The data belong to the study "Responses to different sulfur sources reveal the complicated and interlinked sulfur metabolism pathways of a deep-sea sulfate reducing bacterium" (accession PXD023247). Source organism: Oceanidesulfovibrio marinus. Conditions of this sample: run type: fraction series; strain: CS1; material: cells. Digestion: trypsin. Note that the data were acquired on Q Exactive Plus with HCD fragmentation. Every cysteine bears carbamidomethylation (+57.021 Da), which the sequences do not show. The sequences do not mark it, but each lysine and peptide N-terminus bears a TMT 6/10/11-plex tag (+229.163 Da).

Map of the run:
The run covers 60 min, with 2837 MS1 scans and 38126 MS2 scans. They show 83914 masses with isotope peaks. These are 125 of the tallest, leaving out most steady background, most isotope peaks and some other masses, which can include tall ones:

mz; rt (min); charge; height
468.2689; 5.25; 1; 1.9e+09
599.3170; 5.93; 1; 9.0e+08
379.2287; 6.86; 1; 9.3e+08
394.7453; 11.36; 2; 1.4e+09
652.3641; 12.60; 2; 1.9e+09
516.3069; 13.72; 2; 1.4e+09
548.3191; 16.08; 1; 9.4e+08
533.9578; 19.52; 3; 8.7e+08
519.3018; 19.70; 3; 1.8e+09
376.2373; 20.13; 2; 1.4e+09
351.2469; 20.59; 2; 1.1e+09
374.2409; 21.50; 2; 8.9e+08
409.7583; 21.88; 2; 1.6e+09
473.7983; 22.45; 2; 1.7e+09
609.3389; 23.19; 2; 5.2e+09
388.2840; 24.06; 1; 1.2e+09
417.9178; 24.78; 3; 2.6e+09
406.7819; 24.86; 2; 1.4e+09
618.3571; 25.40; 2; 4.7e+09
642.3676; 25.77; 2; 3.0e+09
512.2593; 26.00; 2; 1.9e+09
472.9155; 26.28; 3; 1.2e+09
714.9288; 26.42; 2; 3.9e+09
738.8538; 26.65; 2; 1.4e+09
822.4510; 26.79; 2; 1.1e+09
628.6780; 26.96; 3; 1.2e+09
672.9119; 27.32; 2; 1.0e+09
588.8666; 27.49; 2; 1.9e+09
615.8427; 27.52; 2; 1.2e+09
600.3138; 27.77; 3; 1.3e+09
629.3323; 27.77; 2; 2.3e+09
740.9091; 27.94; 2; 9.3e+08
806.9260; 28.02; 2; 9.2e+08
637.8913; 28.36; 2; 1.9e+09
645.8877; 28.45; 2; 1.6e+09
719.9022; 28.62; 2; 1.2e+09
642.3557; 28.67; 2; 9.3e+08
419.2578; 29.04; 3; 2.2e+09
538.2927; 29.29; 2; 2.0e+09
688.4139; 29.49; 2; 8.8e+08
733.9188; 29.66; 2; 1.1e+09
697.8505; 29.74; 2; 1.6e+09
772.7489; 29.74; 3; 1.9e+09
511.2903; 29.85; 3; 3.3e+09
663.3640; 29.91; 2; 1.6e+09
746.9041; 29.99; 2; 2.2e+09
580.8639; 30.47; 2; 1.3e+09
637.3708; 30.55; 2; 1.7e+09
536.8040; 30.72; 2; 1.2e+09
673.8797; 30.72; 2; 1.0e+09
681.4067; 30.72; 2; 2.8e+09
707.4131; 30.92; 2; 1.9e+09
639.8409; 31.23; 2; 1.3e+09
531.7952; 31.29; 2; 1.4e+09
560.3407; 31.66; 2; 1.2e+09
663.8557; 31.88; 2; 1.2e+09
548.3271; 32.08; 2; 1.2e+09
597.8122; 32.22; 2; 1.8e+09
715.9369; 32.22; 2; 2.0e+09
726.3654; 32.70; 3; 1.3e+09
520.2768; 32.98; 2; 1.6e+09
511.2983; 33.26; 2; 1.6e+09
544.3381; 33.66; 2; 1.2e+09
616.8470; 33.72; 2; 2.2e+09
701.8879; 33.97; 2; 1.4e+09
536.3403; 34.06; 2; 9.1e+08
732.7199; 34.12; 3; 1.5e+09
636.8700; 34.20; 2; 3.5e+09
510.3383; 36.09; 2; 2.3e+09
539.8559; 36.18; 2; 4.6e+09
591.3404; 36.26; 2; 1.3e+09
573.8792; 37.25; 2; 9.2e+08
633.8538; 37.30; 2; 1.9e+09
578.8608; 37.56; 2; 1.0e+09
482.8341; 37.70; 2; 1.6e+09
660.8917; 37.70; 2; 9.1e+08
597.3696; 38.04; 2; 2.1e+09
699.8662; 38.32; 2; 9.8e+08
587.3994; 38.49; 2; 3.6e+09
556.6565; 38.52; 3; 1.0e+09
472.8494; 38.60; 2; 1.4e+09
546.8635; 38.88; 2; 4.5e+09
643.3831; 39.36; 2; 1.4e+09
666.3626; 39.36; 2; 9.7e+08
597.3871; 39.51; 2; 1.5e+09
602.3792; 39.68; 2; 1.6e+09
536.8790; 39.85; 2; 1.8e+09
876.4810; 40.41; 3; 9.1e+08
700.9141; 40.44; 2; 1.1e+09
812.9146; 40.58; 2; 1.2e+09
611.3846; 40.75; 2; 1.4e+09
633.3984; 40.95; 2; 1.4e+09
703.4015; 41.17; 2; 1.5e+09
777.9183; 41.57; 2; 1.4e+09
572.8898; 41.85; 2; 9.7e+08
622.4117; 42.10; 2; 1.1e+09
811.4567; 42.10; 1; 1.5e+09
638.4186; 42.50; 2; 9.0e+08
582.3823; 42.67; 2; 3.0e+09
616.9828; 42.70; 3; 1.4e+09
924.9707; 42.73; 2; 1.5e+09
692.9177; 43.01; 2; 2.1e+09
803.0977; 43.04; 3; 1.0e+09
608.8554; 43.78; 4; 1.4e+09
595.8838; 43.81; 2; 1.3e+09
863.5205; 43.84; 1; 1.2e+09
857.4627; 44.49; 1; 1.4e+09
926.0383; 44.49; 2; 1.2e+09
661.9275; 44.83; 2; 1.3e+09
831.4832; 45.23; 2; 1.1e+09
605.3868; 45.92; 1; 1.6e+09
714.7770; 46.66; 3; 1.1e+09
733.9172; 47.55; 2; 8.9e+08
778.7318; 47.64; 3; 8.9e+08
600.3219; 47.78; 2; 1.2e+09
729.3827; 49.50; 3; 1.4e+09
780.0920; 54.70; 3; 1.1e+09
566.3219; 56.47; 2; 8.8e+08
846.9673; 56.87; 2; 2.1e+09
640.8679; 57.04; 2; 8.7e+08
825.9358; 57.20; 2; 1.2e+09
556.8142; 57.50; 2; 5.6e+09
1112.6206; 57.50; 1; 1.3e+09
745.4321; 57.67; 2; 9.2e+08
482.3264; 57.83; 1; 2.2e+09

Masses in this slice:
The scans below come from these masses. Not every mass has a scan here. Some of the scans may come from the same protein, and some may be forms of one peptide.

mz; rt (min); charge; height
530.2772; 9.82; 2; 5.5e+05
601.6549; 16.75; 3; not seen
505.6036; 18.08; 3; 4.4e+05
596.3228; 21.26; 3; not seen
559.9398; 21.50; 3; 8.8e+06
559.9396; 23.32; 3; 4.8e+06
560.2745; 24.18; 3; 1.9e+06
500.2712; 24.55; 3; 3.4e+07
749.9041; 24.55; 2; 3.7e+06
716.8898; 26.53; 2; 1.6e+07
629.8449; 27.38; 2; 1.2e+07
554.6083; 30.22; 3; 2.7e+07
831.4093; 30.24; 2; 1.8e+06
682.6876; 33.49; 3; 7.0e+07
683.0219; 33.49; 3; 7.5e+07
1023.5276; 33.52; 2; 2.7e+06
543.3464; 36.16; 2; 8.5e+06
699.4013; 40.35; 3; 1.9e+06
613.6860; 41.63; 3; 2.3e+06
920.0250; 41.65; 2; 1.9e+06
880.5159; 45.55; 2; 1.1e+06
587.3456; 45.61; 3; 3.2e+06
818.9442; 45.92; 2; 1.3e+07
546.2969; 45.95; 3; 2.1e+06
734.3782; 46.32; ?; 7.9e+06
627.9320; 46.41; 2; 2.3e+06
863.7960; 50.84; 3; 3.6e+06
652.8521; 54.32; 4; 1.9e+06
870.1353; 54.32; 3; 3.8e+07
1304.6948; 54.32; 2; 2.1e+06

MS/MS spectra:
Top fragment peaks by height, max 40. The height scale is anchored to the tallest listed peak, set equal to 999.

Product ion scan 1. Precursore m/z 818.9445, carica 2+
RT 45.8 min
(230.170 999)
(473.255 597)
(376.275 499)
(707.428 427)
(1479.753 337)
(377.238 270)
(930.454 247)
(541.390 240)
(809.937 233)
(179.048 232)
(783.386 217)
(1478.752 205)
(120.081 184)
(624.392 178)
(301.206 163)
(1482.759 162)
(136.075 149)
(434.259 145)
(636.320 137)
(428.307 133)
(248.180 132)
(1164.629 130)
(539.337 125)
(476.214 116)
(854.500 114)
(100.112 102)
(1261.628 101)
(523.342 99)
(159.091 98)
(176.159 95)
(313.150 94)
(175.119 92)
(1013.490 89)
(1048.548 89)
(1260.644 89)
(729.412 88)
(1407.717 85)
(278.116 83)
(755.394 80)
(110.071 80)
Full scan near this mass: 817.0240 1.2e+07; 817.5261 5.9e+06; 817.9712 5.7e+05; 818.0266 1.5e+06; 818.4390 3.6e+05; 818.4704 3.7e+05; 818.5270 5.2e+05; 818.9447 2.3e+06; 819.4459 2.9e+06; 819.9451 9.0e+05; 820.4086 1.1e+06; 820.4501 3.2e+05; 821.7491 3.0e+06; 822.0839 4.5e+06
Peak annotations: 376.28 [y1 +K], 539.34 [y2 +Y], 707.43 [y4 +PA], 854.50 [y5 +F], 1164.63 [y7 +YF], 301.21 [b1 +A], 473.26 [b3 +GD], 636.32 [b4 +Y], 783.39 [b5 +F], 930.45 [b6 +F], 755.39 [a5], 809.94 [precursor-H2O 2+], 120.08 [imm. F], 136.08 [imm. Y], 230.17 [tag ion]
Likeliest peptide: AGDYFFPAYK
Probability: 99%

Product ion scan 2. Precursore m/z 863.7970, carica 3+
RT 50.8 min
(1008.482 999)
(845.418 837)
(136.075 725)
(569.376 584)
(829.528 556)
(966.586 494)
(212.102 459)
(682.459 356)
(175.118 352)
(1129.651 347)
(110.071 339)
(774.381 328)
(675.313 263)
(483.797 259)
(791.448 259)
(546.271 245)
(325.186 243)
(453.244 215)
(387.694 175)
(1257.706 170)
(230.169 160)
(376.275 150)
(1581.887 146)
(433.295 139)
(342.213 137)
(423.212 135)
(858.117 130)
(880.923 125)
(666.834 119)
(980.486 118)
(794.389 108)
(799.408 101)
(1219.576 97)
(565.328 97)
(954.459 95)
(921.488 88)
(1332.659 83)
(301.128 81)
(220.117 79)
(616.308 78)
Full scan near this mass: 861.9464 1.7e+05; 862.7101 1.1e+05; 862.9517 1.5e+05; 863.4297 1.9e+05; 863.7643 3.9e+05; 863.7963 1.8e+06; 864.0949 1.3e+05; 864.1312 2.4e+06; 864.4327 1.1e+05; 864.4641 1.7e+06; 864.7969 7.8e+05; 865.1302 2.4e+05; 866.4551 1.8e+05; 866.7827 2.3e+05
Peak annotations: 175.12 [y1 +R], 569.38 [y5], 682.46 [y6 +L], 829.53 [y7 +F], 966.59 [y8 +H], 483.80 [y8 2+], 1129.65 [y9 +Y], 565.33 [y9 2+], 1257.71 [y10 +Q], 1581.89 [y13 +PNL], 791.45 [y13 2+], 546.27 [b3 +SND], 675.31 [b4 +E], 774.38 [b5 +V], 845.42 [b6 +A], 1008.48 [b7 +Y], 1219.58 [b9 +PN], 1332.66 [b10 +L], 880.92 [b13 2+ +QYH], 954.46 [b14 2+ +F], 342.21 [y3-NH3], 980.49 [a7], 858.12 [precursor-NH3 3+], 212.10 [int. PN], 301.13 [int. YH], 325.19 [int. PNL], 453.24 [int. PNLQ], 616.31 [int. PNLQY], 110.07 [imm. H], 136.08 [imm. Y], 230.17 [tag ion]
Likeliest peptide: SNDEVAYPNLQYHFLPIAIR
Probability: 99%

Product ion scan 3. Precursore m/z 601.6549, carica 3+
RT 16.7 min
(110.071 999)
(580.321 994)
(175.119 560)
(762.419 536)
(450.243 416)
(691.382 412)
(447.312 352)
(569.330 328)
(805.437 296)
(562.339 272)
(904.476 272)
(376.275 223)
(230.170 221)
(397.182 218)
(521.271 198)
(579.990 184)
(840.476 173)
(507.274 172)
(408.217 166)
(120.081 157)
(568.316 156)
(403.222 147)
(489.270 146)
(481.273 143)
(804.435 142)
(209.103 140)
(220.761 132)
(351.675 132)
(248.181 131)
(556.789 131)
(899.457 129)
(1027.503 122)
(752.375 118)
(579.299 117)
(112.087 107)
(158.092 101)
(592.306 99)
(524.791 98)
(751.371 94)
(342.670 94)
Peak annotations: 376.28 [y1 +K], 447.31 [y2 +A], 562.34 [y3 +D], 691.38 [y4 +E], 762.42 [y5 +A], 450.24 [y6 2+ +H], 904.48 [b6], 521.27 [b7 2+ +H], 556.79 [b8 2+ +A], 840.48 [b6-CH4SO], 580.32 [precursor-CH4SO 3+], 110.07 [imm. H], 230.17 [tag ion]
Likeliest peptide: NM[Oxidation]QLTAHAEDAK
Probability: 99%

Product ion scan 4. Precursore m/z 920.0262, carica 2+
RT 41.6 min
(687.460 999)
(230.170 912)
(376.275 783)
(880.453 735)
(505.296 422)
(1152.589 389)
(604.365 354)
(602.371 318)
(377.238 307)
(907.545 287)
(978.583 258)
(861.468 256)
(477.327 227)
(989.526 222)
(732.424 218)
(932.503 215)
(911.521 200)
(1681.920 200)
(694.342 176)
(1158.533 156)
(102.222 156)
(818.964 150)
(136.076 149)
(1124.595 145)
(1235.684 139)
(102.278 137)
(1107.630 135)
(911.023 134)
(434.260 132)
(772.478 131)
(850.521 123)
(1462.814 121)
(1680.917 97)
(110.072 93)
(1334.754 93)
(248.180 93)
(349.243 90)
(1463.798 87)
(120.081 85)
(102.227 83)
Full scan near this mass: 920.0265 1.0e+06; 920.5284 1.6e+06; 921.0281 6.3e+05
Peak annotations: 376.28 [y1 +K], 477.33 [y2 +T], 687.46 [y4 +PL], 850.52 [y5 +Y], 907.55 [y6 +G], 978.58 [y7 +A], 1107.63 [y8 +E], 1235.68 [y9 +Q], 1334.75 [y10 +V], 1462.81 [y12 +GA], 377.24 [b1 +F], 434.26 [b2 +G], 505.30 [b3 +A], 604.37 [b4 +V], 732.42 [b5 +Q], 861.47 [b6 +E], 932.50 [b7 +A], 989.53 [b8 +G], 1152.59 [b9 +Y], 349.24 [a1], 1124.60 [a9], 911.02 [precursor-H2O 2+], 120.08 [imm. F], 136.08 [imm. Y], 230.17 [tag ion], 911.52 [precursor-H2O 2+ iso1]
Likeliest peptide: FGAVQEAGYPLTK
Probability: 99%

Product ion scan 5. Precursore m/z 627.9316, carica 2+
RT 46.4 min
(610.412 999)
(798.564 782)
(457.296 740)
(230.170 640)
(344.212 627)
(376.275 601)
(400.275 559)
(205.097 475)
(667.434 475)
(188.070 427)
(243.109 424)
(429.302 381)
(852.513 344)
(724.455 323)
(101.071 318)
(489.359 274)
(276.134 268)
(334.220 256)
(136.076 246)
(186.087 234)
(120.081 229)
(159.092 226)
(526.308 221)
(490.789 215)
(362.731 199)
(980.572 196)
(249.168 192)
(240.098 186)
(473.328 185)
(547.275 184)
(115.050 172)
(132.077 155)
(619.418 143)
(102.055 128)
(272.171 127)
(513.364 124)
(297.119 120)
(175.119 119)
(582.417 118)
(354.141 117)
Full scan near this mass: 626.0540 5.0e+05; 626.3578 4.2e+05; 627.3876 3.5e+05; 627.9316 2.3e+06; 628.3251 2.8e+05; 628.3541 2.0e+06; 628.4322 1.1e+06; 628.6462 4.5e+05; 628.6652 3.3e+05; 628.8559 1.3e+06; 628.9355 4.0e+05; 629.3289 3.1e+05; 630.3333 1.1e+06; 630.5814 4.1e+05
Peak annotations: 376.28 [y1 +K], 489.36 [y2 +L], 798.56 [y5 +PLV], 344.21 [b1 +N], 457.30 [b2 +I], 667.43 [b4 +PL], 429.30 [a2], 619.42 [precursor-NH3 2+], 230.17 [tag ion]
Likeliest peptide: NIPLVLK
Probability: 99%

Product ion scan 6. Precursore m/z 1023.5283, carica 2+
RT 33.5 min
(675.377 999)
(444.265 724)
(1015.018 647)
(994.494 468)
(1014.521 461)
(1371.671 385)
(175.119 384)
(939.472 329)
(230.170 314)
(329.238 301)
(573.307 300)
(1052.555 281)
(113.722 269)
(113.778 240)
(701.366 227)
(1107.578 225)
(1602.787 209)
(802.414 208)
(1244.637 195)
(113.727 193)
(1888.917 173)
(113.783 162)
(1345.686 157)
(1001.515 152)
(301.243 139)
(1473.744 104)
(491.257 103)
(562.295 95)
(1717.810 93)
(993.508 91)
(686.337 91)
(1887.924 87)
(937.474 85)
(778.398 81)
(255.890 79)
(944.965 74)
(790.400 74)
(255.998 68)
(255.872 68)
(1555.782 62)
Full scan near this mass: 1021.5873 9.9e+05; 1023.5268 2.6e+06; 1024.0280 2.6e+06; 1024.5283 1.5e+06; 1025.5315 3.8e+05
Peak annotations: 175.12 [y1 +R], 491.26 [y4 +STQ], 562.30 [y5 +A], 675.38 [y6 +L], 790.40 [y7 +D], 937.47 [y8 +F], 994.49 [y9 +G], 1107.58 [y10 +L], 1244.64 [y11 +H], 1345.69 [y12 +T], 1473.74 [y13 +Q], 1602.79 [y14 +E], 1717.81 [y15 +D], 329.24 [b1 +V], 444.27 [b2 +D], 573.31 [b3 +E], 701.37 [b4 +Q], 802.41 [b5 +T], 939.47 [b6 +H], 1052.56 [b7 +L], 1371.67 [b10 +GFD], 686.34 [b10 2+], 1555.78 [b12 +LA], 778.40 [b12 2+], 301.24 [a1], 1014.52 [precursor-H2O 2+], 1015.02 [precursor-NH3 2+], 230.17 [tag ion]
Likeliest peptide: VDEQTHLGFDLASTQR
Probability: 99%

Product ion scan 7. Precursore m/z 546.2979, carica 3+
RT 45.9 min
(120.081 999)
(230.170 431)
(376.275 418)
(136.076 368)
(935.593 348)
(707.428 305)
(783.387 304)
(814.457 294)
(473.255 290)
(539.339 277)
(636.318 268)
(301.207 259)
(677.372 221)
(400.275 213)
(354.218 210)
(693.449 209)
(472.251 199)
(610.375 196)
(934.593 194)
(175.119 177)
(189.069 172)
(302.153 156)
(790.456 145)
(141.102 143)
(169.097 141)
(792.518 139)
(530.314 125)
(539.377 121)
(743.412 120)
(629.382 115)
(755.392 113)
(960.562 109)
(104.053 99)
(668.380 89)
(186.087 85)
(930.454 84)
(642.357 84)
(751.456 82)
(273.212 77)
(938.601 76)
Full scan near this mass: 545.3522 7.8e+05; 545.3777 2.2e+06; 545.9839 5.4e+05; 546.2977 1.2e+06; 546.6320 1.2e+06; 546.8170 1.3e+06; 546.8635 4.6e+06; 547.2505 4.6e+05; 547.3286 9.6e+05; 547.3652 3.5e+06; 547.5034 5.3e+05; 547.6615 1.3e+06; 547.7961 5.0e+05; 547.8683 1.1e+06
The same neutral mass as scan 1, at another charge and at about the same time. The peaks in common include scan 1's b1, b3, b4, b5, b6, y1, y2 and y4.
Peak annotations: 376.28 [y1 +K], 539.34 [y2 +Y], 610.38 [y3 +A], 707.43 [y4 +P], 354.22 [y4 2+], 301.21 [b1 +A], 473.26 [b3 +GD], 636.32 [b4 +Y], 783.39 [b5 +F], 930.45 [b6 +F], 273.21 [a1], 755.39 [a5], 141.10 [int. PA-CO], 169.10 [int. PA], 120.08 [imm. F], 136.08 [imm. Y], 230.17 [tag ion]
Likeliest peptide: AGDYFFPAYK
Probability: 99%

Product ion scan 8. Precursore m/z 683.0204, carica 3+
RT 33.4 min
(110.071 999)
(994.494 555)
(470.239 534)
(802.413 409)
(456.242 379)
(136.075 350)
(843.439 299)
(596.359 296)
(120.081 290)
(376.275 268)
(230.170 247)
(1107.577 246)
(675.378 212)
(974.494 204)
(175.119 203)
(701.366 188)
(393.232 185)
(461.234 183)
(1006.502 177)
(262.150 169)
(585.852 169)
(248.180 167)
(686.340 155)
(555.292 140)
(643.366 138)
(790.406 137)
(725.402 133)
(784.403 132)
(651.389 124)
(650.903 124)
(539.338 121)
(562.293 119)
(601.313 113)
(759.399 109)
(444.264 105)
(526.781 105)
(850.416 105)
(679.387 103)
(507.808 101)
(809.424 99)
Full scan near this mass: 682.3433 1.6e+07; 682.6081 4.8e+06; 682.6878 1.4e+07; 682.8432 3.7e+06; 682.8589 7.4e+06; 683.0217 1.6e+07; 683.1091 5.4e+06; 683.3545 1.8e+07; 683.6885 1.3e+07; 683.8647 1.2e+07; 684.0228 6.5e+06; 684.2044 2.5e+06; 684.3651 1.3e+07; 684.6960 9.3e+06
Peak annotations: 175.12 [y1 +R], 562.29 [y5], 675.38 [y6 +L], 790.41 [y7 +D], 994.49 [y9 +GF], 1107.58 [y10 +L], 444.26 [b2 +VD], 701.37 [b4 +EQ], 802.41 [b5 +T], 470.24 [b6 2+ +H], 526.78 [b7 2+ +L], 555.29 [b8 2+ +G], 686.34 [b10 2+ +FD], 784.40 [b5-H2O], 461.23 [b6-H2O 2+], 110.07 [imm. H], 120.08 [imm. F], 230.17 [tag ion]
Likeliest peptide: VDEQTHLGFDLASTQR as its M+1 isotope
Probability: 99%

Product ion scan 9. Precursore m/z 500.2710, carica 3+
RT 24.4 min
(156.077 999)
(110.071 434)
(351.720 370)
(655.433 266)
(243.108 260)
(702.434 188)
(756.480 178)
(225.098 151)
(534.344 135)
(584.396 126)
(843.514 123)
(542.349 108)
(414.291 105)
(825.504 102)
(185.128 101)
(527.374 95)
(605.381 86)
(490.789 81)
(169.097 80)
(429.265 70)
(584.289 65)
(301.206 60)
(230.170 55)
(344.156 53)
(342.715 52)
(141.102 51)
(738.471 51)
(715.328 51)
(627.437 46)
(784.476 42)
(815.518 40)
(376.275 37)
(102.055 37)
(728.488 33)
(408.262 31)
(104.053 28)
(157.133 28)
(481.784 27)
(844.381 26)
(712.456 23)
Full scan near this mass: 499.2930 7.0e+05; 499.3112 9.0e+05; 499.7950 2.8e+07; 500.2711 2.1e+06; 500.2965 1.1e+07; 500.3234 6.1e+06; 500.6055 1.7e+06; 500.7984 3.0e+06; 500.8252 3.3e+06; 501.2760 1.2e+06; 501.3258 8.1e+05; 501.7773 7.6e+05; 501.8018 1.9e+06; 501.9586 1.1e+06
Peak annotations: 584.29 [y5], 715.33 [y6 +M], 429.27 [b2 +QA], 542.35 [b3 +L], 655.43 [b4 +L], 784.48 [b5 +E], 627.44 [a4], 756.48 [a5], 102.06 [imm. E], 104.05 [imm. M], 110.07 [imm. H], 230.17 [tag ion]
Likeliest peptide: QALLEMGQHSR
Probability: 98%

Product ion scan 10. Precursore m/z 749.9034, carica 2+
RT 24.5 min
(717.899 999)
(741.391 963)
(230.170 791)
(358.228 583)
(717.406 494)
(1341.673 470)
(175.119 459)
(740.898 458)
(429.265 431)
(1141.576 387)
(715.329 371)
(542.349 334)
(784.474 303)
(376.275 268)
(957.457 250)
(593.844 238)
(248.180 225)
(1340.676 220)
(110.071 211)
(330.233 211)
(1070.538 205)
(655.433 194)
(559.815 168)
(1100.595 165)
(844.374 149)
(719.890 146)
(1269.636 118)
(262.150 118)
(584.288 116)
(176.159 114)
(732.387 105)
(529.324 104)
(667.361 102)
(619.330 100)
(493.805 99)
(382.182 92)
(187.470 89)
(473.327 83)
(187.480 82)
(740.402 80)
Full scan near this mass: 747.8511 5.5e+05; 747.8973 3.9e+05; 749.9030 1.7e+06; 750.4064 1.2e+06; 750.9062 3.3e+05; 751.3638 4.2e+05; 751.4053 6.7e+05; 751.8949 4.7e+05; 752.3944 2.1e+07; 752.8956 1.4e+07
The same neutral mass as scan 9, at another charge and at about the same time. Shared peaks include scan 9's b2, b3, b4, b5, y5 and y6.
Peak annotations: 175.12 [y1 +R], 262.15 [y2 +S], 584.29 [y5 +GQH], 715.33 [y6 +M], 844.37 [y7 +E], 957.46 [y8 +L], 1070.54 [y9 +L], 1141.58 [y10 +A], 358.23 [b1 +Q], 429.27 [b2 +A], 542.35 [b3 +L], 655.43 [b4 +L], 784.47 [b5 +E], 1100.60 [b8 +MGQ], 619.33 [b9 2+ +H], 382.18 [y3-NH3], 330.23 [a1], 740.90 [precursor-H2O 2+], 741.39 [precursor-NH3 2+], 110.07 [imm. H], 230.17 [tag ion]
Likeliest peptide: QALLEMGQHSR
Probability: 99%

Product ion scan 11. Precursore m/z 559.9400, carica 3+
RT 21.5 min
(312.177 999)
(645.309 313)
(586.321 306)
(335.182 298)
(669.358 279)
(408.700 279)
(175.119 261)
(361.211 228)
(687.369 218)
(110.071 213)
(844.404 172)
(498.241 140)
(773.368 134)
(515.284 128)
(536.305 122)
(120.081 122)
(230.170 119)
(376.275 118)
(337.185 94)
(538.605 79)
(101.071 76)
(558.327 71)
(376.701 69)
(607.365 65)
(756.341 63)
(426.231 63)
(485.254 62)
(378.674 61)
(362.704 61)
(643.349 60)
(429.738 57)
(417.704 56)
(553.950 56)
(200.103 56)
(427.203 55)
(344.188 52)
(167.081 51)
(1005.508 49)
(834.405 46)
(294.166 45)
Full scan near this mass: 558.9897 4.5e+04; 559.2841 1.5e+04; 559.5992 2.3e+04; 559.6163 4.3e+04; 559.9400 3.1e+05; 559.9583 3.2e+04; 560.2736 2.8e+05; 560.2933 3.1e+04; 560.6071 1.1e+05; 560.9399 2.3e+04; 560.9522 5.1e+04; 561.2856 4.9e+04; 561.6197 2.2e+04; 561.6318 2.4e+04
Peak annotations: 175.12 [y1 +R], 312.18 [y2 +H], 427.20 [y3 +D], 498.24 [y4 +A], 645.31 [y5 +F], 773.37 [y6 +Q], 844.40 [y7 +A], 361.21 [b1 +M], 515.28 [b3 +PG], 586.32 [b4 +A], 687.37 [b5 +T], 834.41 [b6 +M[Oxidation]], 294.17 [y2-H2O], 756.34 [y6-NH3], 378.67 [y6-NH3 2+], 669.36 [b5-H2O], 558.33 [a4], 538.61 [precursor-CH4SO 3+], 200.10 [int. AQ], 101.07 [imm. Q], 110.07 [imm. H], 120.08 [imm. F], 230.17 [tag ion]
Likeliest peptide: MPGATM[Oxidation]AQFADHR
Probability: 99%

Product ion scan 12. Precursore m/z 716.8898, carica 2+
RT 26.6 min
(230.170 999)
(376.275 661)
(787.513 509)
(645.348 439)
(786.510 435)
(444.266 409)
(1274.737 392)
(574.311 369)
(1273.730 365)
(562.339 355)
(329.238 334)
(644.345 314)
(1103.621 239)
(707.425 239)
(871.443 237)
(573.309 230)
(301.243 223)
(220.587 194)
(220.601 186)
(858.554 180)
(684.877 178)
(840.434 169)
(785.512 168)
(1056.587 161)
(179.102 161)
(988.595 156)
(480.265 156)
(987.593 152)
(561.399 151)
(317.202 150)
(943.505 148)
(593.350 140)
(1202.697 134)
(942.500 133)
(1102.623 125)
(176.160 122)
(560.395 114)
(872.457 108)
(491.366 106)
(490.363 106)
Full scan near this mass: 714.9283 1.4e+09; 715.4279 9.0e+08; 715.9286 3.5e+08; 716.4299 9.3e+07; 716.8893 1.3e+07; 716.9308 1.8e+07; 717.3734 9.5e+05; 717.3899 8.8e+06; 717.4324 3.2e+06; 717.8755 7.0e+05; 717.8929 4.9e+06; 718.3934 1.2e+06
Peak annotations: 376.28 [y1 +K], 562.34 [y3 +GE], 840.43 [y5 +YN[Deamidated]], 317.20 [b1 +S], 480.27 [b2 +Y], 593.35 [b3 +I], 871.44 [b5 +YN[Deamidated]], 230.17 [tag ion]
Likeliest peptide: SYIYN[Deamidated]GEK
Probability: 98%

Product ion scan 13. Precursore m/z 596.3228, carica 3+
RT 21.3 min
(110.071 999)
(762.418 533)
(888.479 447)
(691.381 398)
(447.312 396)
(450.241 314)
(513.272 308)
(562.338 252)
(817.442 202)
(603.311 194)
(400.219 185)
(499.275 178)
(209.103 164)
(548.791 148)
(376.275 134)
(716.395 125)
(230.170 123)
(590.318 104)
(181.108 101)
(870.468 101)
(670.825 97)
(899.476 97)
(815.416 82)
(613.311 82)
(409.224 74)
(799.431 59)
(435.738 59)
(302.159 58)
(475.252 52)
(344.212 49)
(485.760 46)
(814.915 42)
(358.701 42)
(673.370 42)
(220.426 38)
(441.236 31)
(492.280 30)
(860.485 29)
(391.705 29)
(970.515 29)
Relative to scan 3, this peptide measures about 16.00 Da lighter. Recurring here: scan 3's y1, y2, y3, y4, y5 and y6 2+. Shifted by that mass, divided by the ion's charge: scan 3's b6 to 888.48, b7 2+ to 513.27, b8 2+ to 548.79.
Peak annotations: 376.28 [y1 +K], 447.31 [y2 +A], 562.34 [y3 +D], 691.38 [y4 +E], 762.42 [y5 +A], 899.48 [y6 +H], 450.24 [y6 2+], 970.52 [y7 +A], 485.76 [y7 2+], 344.21 [b1 +N], 475.25 [b2 +M], 603.31 [b3 +Q], 716.40 [b4 +L], 817.44 [b5 +T], 888.48 [b6 +A], 513.27 [b7 2+ +H], 548.79 [b8 2+ +A], 613.31 [b9 2+ +E], 670.83 [b10 2+ +D], 673.37 [y4-H2O], 441.24 [y6-H2O 2+], 799.43 [b5-H2O], 870.47 [b6-H2O], 860.49 [a6], 590.32 [precursor-H2O 3+], 181.11 [int. AH-CO], 209.10 [int. AH], 110.07 [imm. H], 230.17 [tag ion]
Likeliest peptide: NMQLTAHAEDAK
Probability: 99%

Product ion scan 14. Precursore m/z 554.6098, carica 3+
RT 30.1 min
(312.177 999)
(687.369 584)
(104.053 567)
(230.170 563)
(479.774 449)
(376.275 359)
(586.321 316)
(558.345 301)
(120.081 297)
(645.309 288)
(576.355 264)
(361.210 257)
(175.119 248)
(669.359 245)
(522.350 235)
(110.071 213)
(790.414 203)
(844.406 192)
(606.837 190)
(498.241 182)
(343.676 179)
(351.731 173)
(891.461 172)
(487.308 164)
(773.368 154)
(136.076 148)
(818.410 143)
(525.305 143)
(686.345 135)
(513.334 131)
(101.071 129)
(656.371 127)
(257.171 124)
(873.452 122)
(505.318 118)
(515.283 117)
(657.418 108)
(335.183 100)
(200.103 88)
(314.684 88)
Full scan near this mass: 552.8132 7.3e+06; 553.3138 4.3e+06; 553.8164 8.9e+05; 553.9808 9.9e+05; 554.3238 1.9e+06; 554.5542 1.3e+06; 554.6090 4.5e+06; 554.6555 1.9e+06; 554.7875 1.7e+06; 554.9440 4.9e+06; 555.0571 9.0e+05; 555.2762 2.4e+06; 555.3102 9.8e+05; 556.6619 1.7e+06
Compared with scan 11, this peptide measures about 15.99 Da lighter. Recurring here: that scan's b4, b5, y1, y2, y4, y5, y6 and y7. Moved by the same mass: that scan's b6 to 818.41.
Peak annotations: 175.12 [y1 +R], 312.18 [y2 +H], 498.24 [y4 +AD], 645.31 [y5 +F], 773.37 [y6 +Q], 844.41 [y7 +A], 361.21 [b1 +M], 515.28 [b3 +PG], 586.32 [b4 +A], 687.37 [b5 +T], 818.41 [b6 +M], 669.36 [b5-H2O], 790.41 [a6], 200.10 [int. AQ], 101.07 [imm. Q], 104.05 [imm. M], 110.07 [imm. H], 120.08 [imm. F], 230.17 [tag ion]
Likeliest peptide: MPGATMAQFADHR
Probability: 99%

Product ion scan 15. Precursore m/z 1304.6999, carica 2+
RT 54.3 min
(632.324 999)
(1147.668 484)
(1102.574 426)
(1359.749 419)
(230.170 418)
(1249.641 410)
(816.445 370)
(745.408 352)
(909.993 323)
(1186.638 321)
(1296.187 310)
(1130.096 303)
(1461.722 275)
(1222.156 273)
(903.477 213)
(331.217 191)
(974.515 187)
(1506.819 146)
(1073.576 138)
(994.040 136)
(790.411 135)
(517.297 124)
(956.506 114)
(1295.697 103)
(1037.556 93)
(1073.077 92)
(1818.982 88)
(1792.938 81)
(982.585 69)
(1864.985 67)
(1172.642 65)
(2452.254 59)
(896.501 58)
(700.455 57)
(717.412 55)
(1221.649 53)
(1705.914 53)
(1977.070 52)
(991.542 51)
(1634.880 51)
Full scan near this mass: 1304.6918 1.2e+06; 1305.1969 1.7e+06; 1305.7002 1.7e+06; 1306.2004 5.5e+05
Peak annotations: 790.41 [y8], 1147.67 [y9 +K], 1359.75 [y11 +PD], 1506.82 [y12 +F], 1634.88 [y13 +Q], 1705.91 [y14 +A], 1792.94 [y15 +S], 1977.07 [y17 +IA], 331.22 [b1 +T], 517.30 [b2 +W], 632.32 [b3 +D], 745.41 [b4 +I], 816.45 [b5 +A], 903.48 [b6 +S], 974.52 [b7 +A], 1102.57 [b8 +Q], 1249.64 [b9 +F], 1461.72 [b11 +PD], 1818.98 [b12 +K], 909.99 [b12 2+], 994.04 [b14 2+ +PA], 1037.56 [b15 2+ +S], 1073.08 [b16 2+ +A], 1130.10 [b17 2+ +N], 1186.64 [b18 2+ +L], 1222.16 [b19 2+ +A], 956.51 [b7-H2O], 717.41 [a4], 1221.65 [a9], 1295.70 [precursor-H2O 2+], 1296.19 [precursor-NH3 2+], 230.17 [tag ion], 1073.58 [b16 2+ iso1]
Likeliest peptide: TWDIASAQFPDKPASANLAF
Probability: 99%

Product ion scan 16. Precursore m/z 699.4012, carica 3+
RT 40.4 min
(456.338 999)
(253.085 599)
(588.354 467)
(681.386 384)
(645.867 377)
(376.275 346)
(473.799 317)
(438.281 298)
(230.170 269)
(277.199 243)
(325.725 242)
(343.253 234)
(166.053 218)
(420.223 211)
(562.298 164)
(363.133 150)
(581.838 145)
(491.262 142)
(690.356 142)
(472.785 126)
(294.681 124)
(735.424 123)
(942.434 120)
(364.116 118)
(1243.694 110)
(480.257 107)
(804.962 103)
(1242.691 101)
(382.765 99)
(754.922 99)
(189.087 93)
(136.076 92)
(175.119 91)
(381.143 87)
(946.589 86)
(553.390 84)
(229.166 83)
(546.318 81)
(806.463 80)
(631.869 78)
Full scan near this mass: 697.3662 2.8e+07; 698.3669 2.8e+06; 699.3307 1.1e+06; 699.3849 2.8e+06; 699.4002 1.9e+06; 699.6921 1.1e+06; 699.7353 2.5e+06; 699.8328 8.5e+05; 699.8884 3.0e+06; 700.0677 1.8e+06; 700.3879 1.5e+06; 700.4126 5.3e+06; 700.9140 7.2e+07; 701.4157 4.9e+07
Peak annotations: 376.28 [y1 +K], 588.35 [y3 +PD], 294.68 [y3 2+], 735.42 [y4 +F], 806.46 [y5 +A], 472.79 [b4 2+], 546.32 [b5 2+ +F], 581.84 [b6 2+ +A], 645.87 [b7 2+ +Q], 681.39 [b8 2+ +A], 754.92 [b9 2+ +F], 230.17 [tag ion]
Likeliest peptide: KMPEFAQAFPDK
Probability: 99%

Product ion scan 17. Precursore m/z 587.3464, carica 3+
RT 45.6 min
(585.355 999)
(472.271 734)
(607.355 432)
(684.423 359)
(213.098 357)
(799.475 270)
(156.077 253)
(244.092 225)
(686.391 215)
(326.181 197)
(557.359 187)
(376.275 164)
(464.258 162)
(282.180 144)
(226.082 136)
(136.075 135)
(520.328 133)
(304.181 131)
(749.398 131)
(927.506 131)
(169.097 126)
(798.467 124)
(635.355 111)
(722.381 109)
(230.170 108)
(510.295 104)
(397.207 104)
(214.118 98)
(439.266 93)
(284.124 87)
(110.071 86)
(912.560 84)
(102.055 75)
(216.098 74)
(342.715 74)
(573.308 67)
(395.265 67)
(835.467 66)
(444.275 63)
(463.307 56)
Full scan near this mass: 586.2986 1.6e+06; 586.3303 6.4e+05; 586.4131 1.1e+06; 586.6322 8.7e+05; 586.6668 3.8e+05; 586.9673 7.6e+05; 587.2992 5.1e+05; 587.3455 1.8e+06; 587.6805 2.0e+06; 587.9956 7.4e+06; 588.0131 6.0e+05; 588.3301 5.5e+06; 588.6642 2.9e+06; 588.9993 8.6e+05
Peak annotations: 376.28 [y1 +K], 463.31 [y2 +S], 520.33 [y3 +G], 635.36 [y4 +N[Deamidated]], 749.40 [y5 +N], 573.31 [b3 +DVE], 686.39 [b4 +L], 799.48 [b5 +I], 912.56 [b6 +L], 472.27 [y7-H2O 2+], 585.36 [y9-H2O 2+], 214.12 [int. VN], 102.06 [imm. E], 230.17 [tag ion]
Likeliest peptide: DVELILVNN[Deamidated]GSK
Probability: 98%

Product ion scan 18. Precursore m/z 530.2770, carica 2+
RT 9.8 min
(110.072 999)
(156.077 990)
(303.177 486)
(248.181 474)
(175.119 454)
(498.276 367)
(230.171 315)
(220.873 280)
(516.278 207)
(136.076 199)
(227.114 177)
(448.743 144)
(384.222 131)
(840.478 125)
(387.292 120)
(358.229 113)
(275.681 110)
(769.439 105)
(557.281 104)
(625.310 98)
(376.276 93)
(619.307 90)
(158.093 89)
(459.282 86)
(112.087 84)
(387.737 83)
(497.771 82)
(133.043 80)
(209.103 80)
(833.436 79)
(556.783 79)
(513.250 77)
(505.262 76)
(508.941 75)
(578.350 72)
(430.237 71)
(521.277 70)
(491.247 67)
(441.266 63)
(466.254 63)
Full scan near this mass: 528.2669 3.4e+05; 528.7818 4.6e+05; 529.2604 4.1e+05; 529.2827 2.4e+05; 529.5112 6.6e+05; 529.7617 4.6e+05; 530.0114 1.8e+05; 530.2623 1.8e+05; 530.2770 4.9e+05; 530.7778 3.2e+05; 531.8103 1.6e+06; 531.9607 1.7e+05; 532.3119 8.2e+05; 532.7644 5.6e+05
Peak annotations: 156.08 [y1 +H], 227.11 [y2 +A], 491.25 [b2 +NM[Oxidation]], 619.31 [b3 +Q], 833.44 [b5 +LT], 209.10 [y2-H2O], 769.44 [b5-CH4SO], 840.48 [b6-CH4SO], 498.28 [precursor-CH4SO 2+], 110.07 [imm. H], 230.17 [tag ion]
Likeliest peptide: NM[Oxidation]QLTAH
Probability: 95%

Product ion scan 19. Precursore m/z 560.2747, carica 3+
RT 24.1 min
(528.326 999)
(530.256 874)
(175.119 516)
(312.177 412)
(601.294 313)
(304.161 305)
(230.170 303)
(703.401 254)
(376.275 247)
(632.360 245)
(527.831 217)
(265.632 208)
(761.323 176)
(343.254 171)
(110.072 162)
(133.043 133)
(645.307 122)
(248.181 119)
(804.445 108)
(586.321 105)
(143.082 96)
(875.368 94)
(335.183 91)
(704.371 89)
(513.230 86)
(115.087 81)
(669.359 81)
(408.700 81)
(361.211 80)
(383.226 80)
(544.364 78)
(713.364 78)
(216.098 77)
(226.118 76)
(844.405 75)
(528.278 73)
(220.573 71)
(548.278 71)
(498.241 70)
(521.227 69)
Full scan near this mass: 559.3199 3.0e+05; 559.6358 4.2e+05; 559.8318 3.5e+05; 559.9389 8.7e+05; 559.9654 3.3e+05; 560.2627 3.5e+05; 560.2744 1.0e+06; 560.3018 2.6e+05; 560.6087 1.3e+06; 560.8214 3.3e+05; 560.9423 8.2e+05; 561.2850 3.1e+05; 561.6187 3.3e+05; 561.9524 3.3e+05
Peak annotations: 175.12 [y1 +R], 312.18 [y2 +H], 498.24 [y4 +AD], 645.31 [y5 +F], 844.41 [y7 +AQ], 361.21 [b1 +M], 586.32 [b4 +PGA], 669.36 [b5-H2O], 226.12 [int. PGA], 110.07 [imm. H], 230.17 [tag ion]
Likeliest peptide: MPGATM[Oxidation]AQFADHR as its M+1 isotope
Probability: 99%

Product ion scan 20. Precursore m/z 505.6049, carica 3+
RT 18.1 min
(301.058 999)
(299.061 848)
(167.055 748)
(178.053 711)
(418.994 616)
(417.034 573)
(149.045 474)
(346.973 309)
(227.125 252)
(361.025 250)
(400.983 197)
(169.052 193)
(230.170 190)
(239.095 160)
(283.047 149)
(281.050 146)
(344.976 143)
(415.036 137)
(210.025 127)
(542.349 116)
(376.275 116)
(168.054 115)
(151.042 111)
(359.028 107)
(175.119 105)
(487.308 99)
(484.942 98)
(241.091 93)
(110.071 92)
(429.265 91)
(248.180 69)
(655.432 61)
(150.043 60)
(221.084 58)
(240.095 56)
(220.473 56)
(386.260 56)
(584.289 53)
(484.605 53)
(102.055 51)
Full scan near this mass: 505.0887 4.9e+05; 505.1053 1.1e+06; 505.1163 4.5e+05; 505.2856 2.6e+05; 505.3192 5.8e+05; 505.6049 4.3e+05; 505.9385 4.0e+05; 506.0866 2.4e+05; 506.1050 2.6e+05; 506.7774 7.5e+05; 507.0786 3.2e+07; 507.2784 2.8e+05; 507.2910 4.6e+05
Peak annotations: 175.12 [y1 +R], 584.29 [y5], 429.27 [b2 +QA], 542.35 [b3 +L], 655.43 [b4 +L], 102.06 [imm. E], 110.07 [imm. H], 230.17 [tag ion]
Likeliest peptide: QALLEM[Oxidation]GQHSR
Probability: 40%

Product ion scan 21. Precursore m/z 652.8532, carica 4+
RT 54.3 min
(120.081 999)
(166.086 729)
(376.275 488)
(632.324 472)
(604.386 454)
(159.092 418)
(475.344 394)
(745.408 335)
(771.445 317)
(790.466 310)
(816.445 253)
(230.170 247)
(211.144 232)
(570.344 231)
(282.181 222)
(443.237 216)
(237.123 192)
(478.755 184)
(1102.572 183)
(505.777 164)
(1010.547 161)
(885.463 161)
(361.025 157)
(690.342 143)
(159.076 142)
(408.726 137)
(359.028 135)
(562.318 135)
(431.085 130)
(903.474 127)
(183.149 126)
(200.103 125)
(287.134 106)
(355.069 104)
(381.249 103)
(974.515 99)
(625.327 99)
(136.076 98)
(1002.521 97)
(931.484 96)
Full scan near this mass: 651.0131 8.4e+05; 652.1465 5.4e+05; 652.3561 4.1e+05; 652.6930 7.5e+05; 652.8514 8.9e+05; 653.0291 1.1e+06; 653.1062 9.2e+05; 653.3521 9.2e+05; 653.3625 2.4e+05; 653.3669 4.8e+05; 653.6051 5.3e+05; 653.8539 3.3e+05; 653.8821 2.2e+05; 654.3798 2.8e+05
Same neutral mass as scan 15, in a different charge state and at about the same time. Recurring here: scan 15's b3, b4, b5, b6, b7 and b8.
Peak annotations: 166.09 [y1 +F], 237.12 [y2 +A], 632.32 [b3 +TWD], 745.41 [b4 +I], 816.45 [b5 +A], 903.47 [b6 +S], 974.52 [b7 +A], 1102.57 [b8 +Q], 885.46 [b6-H2O], 159.08 [int. AS], 200.10 [int. AQ], 287.13 [int. SAQ], 570.34 [int. PDK], 120.08 [imm. F], 159.09 [imm. W], 230.17 [tag ion]
Likeliest peptide: TWDIASAQFPDKPASANLAF
Probability: 90%

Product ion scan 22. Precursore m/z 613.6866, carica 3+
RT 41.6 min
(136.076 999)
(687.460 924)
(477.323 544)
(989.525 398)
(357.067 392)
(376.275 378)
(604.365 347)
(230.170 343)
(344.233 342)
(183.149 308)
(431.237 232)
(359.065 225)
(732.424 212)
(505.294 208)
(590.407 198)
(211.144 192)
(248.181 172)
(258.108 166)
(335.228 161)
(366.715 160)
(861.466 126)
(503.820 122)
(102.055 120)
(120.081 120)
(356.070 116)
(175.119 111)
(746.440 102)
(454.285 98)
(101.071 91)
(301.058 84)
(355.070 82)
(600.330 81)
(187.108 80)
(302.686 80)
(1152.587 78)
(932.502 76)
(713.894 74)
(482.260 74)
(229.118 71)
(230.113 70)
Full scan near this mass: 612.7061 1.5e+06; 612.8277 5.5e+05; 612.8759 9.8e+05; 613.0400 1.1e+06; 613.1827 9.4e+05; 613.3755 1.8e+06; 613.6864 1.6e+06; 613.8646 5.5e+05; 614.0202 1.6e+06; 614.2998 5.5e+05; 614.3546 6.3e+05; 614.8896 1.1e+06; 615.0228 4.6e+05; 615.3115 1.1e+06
Same neutral mass as scan 4, at another charge and at about the same time. The peaks in common include that scan's b5, b6, b7, b8, b9, y1, y2 and y4.
Peak annotations: 376.28 [y1 +K], 477.32 [y2 +T], 590.41 [y3 +L], 687.46 [y4 +P], 344.23 [y4 2+], 505.29 [b3 +FGA], 604.37 [b4 +V], 732.42 [b5 +Q], 861.47 [b6 +E], 932.50 [b7 +A], 989.53 [b8 +G], 1152.59 [b9 +Y], 335.23 [y4-H2O 2+], 183.15 [int. PL-CO], 211.14 [int. PL], 230.11 [int. QE-CO], 258.11 [int. QE], 101.07 [imm. Q], 102.06 [imm. E], 120.08 [imm. F], 136.08 [imm. Y], 230.17 [tag ion]
Likeliest peptide: FGAVQEAGYPLTK
Probability: 99%

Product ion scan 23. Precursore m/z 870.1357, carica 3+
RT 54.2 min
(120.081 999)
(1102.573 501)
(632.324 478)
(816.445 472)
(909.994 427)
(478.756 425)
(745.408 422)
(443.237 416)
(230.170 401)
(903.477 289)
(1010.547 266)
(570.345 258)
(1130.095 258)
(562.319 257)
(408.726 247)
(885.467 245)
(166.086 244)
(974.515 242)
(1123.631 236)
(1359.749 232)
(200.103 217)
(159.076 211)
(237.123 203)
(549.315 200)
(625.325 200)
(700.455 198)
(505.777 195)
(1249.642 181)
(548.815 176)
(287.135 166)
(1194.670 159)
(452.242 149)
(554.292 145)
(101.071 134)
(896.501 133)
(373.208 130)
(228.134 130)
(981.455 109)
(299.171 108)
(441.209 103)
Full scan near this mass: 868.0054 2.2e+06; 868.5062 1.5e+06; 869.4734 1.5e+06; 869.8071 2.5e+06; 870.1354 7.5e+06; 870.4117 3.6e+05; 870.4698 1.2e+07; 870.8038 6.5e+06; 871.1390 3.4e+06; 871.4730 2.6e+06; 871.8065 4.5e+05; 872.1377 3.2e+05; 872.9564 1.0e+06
The same neutral mass as scan 15, in a different charge state and at about the same time. Shared peaks include that scan's b5, b6, b7, b8, b9, b12 2+, b17 2+ and y11.
Peak annotations: 166.09 [y1 +F], 237.12 [y2 +A], 1359.75 [y11], 632.32 [b3 +TWD], 745.41 [b4 +I], 816.45 [b5 +A], 903.48 [b6 +S], 974.52 [b7 +A], 1102.57 [b8 +Q], 1249.64 [b9 +F], 909.99 [b12 2+ +PDK], 1130.10 [b17 2+], 885.47 [b6-H2O], 159.08 [int. AS], 200.10 [int. AQ], 228.13 [int. NL], 287.14 [int. SAQ], 299.17 [int. ANL], 441.21 [int. PASAN], 554.29 [int. PASANL], 570.35 [int. PDK], 101.07 [imm. Q], 120.08 [imm. F], 230.17 [tag ion]
Likeliest peptide: TWDIASAQFPDKPASANLAF
Probability: 99%

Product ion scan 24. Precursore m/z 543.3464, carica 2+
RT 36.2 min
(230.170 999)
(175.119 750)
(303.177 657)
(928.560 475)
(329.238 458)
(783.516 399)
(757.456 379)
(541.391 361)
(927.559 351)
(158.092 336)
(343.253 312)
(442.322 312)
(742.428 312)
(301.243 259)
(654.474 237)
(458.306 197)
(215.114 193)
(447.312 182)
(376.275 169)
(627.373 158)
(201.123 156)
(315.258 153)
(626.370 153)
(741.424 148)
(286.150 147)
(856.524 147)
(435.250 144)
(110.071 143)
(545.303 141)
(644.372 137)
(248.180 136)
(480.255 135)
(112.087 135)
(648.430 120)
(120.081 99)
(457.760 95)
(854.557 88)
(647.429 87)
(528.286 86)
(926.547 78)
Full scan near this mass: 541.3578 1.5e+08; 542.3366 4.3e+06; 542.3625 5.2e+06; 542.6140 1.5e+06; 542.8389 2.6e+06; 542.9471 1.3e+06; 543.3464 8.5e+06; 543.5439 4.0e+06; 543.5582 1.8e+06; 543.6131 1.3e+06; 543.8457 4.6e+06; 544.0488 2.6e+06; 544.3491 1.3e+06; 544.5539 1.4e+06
Peak annotations: 175.12 [y1 +R], 303.18 [y3 +AG], 545.30 [y5 +LE], 644.37 [y6 +V], 757.46 [y7 +L], 329.24 [b1 +V], 442.32 [b2 +L], 541.39 [b3 +V], 654.47 [b4 +L], 783.52 [b5 +E], 854.56 [b6 +A], 158.09 [y1-NH3], 215.11 [y2-NH3], 286.15 [y3-NH3], 301.24 [a1], 112.09 [imm. R-NH3], 230.17 [tag ion]
Likeliest peptide: VLVLEAGR
Probability: 99%

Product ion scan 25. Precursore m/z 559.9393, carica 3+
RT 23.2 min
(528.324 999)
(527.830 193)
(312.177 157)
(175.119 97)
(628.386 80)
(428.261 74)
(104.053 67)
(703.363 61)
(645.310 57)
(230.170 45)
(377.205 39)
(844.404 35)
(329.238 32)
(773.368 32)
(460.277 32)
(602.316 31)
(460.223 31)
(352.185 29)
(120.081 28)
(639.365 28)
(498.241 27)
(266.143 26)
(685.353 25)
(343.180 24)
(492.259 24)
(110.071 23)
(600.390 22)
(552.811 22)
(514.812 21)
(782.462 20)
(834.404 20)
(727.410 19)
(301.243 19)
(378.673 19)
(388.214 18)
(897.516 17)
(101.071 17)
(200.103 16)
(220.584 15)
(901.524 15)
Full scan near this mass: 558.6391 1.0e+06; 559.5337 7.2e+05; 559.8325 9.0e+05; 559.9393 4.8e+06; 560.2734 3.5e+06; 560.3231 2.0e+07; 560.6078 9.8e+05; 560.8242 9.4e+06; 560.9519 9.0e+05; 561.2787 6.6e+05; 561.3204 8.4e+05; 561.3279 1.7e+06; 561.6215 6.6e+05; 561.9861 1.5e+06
The same precursor as scan 11, but 2 min later. A modification may sit on another residue here, which would move the fragments between the two sites. The peaks in common include that scan's b6, y1, y2, y4, y5, y6 and y7.
Peak annotations: 175.12 [y1 +R], 312.18 [y2 +H], 498.24 [y4 +AD], 645.31 [y5 +F], 773.37 [y6 +Q], 844.40 [y7 +A], 377.21 [b1 +M[Oxidation]], 602.32 [b4 +PGA], 703.36 [b5 +T], 834.40 [b6 +M], 378.67 [y6-NH3 2+], 639.37 [b5-CH4SO], 685.35 [b5-H2O], 101.07 [imm. Q], 104.05 [imm. M], 110.07 [imm. H], 120.08 [imm. F], 230.17 [tag ion]
Likeliest peptide: M[Oxidation]PGATMAQFADHR
Probability: 99%

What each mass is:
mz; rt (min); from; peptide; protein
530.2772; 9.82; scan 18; NM[Oxidation]QLTAH; M23 family metallopeptidase (A0ABX6NDC0)
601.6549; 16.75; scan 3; NM[Oxidation]QLTAHAEDAK; M23 family metallopeptidase (A0ABX6NDC0)
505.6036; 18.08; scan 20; QALLEM[Oxidation]GQHSR (only a guess); M23 family metallopeptidase (A0ABX6NDC0), if the peptide is right
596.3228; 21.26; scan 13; NMQLTAHAEDAK; M23 family metallopeptidase (A0ABX6NDC0)
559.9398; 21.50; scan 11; MPGATM[Oxidation]AQFADHR; M23 family metallopeptidase (A0ABX6NDC0)
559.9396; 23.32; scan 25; M[Oxidation]PGATMAQFADHR; M23 family metallopeptidase (A0ABX6NDC0)
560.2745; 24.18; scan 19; MPGATM[Oxidation]AQFADHR as its M+1 isotope; M23 family metallopeptidase (A0ABX6NDC0)
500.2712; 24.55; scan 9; QALLEMGQHSR; M23 family metallopeptidase (A0ABX6NDC0)
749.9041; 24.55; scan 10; QALLEMGQHSR; M23 family metallopeptidase (A0ABX6NDC0)
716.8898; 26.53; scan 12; SYIYN[Deamidated]GEK; M23 family metallopeptidase (A0ABX6NDC0)
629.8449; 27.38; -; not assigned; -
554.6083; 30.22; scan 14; MPGATMAQFADHR; M23 family metallopeptidase (A0ABX6NDC0)
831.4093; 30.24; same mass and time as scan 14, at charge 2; MPGATMAQFADHR; M23 family metallopeptidase (A0ABX6NDC0)
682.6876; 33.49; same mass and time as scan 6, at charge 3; VDEQTHLGFDLASTQR; M23 family metallopeptidase (A0ABX6NDC0)
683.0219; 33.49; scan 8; VDEQTHLGFDLASTQR as its M+1 isotope; M23 family metallopeptidase (A0ABX6NDC0)
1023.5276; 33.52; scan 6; VDEQTHLGFDLASTQR; M23 family metallopeptidase (A0ABX6NDC0)
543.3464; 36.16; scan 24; VLVLEAGR; betA
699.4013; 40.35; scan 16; KMPEFAQAFPDK; M23 family metallopeptidase (A0ABX6NDC0)
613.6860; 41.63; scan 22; FGAVQEAGYPLTK; betA
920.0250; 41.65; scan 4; FGAVQEAGYPLTK; betA
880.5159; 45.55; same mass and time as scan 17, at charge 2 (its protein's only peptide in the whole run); DVELILVNN[Deamidated]GSK; Glycosyltransferase family 2 protein (A0ABX6NI75) (rests on one peptide)
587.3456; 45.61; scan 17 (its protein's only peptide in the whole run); DVELILVNN[Deamidated]GSK; Glycosyltransferase family 2 protein (A0ABX6NI75) (rests on one peptide)
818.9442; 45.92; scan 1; AGDYFFPAYK; M23 family metallopeptidase (A0ABX6NDC0)
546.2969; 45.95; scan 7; AGDYFFPAYK; M23 family metallopeptidase (A0ABX6NDC0)
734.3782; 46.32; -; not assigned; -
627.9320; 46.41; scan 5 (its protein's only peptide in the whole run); NIPLVLK; Glycosyltransferase family 2 protein (A0ABX6NI75) (rests on one peptide)
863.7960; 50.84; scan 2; SNDEVAYPNLQYHFLPIAIR; betA
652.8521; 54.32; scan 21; TWDIASAQFPDKPASANLAF; M23 family metallopeptidase (A0ABX6NDC0)
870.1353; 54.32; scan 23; TWDIASAQFPDKPASANLAF; M23 family metallopeptidase (A0ABX6NDC0)
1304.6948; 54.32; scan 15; TWDIASAQFPDKPASANLAF; M23 family metallopeptidase (A0ABX6NDC0)

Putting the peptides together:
- Scans 1, 3, 6, 7, 8, 9, 10, 11, 12, 13, 14, 15, 16, 18, 19, 21, 23 and 25: 9 peptides of M23 family metallopeptidase (E8L03_04505, A0ABX6NDC0). These scans cover residues 66-77, 93-112, 191-200, 263-274, 294-304 and 316-352 of its 463 residues. Scan 20 may belong here too.
- Scans 2, 4, 22 and 24: 3 peptides of Choline dehydrogenase (betA, A0ABX6NM91). These scans cover residues 31-38, 163-175 and 348-367 of its 555 residues.
- Scans 5 and 17: 2 peptides of Glycosyltransferase family 2 protein (E8L03_15695, A0ABX6NI75). These scans cover residues 15-21 and 31-42 of its 233 residues.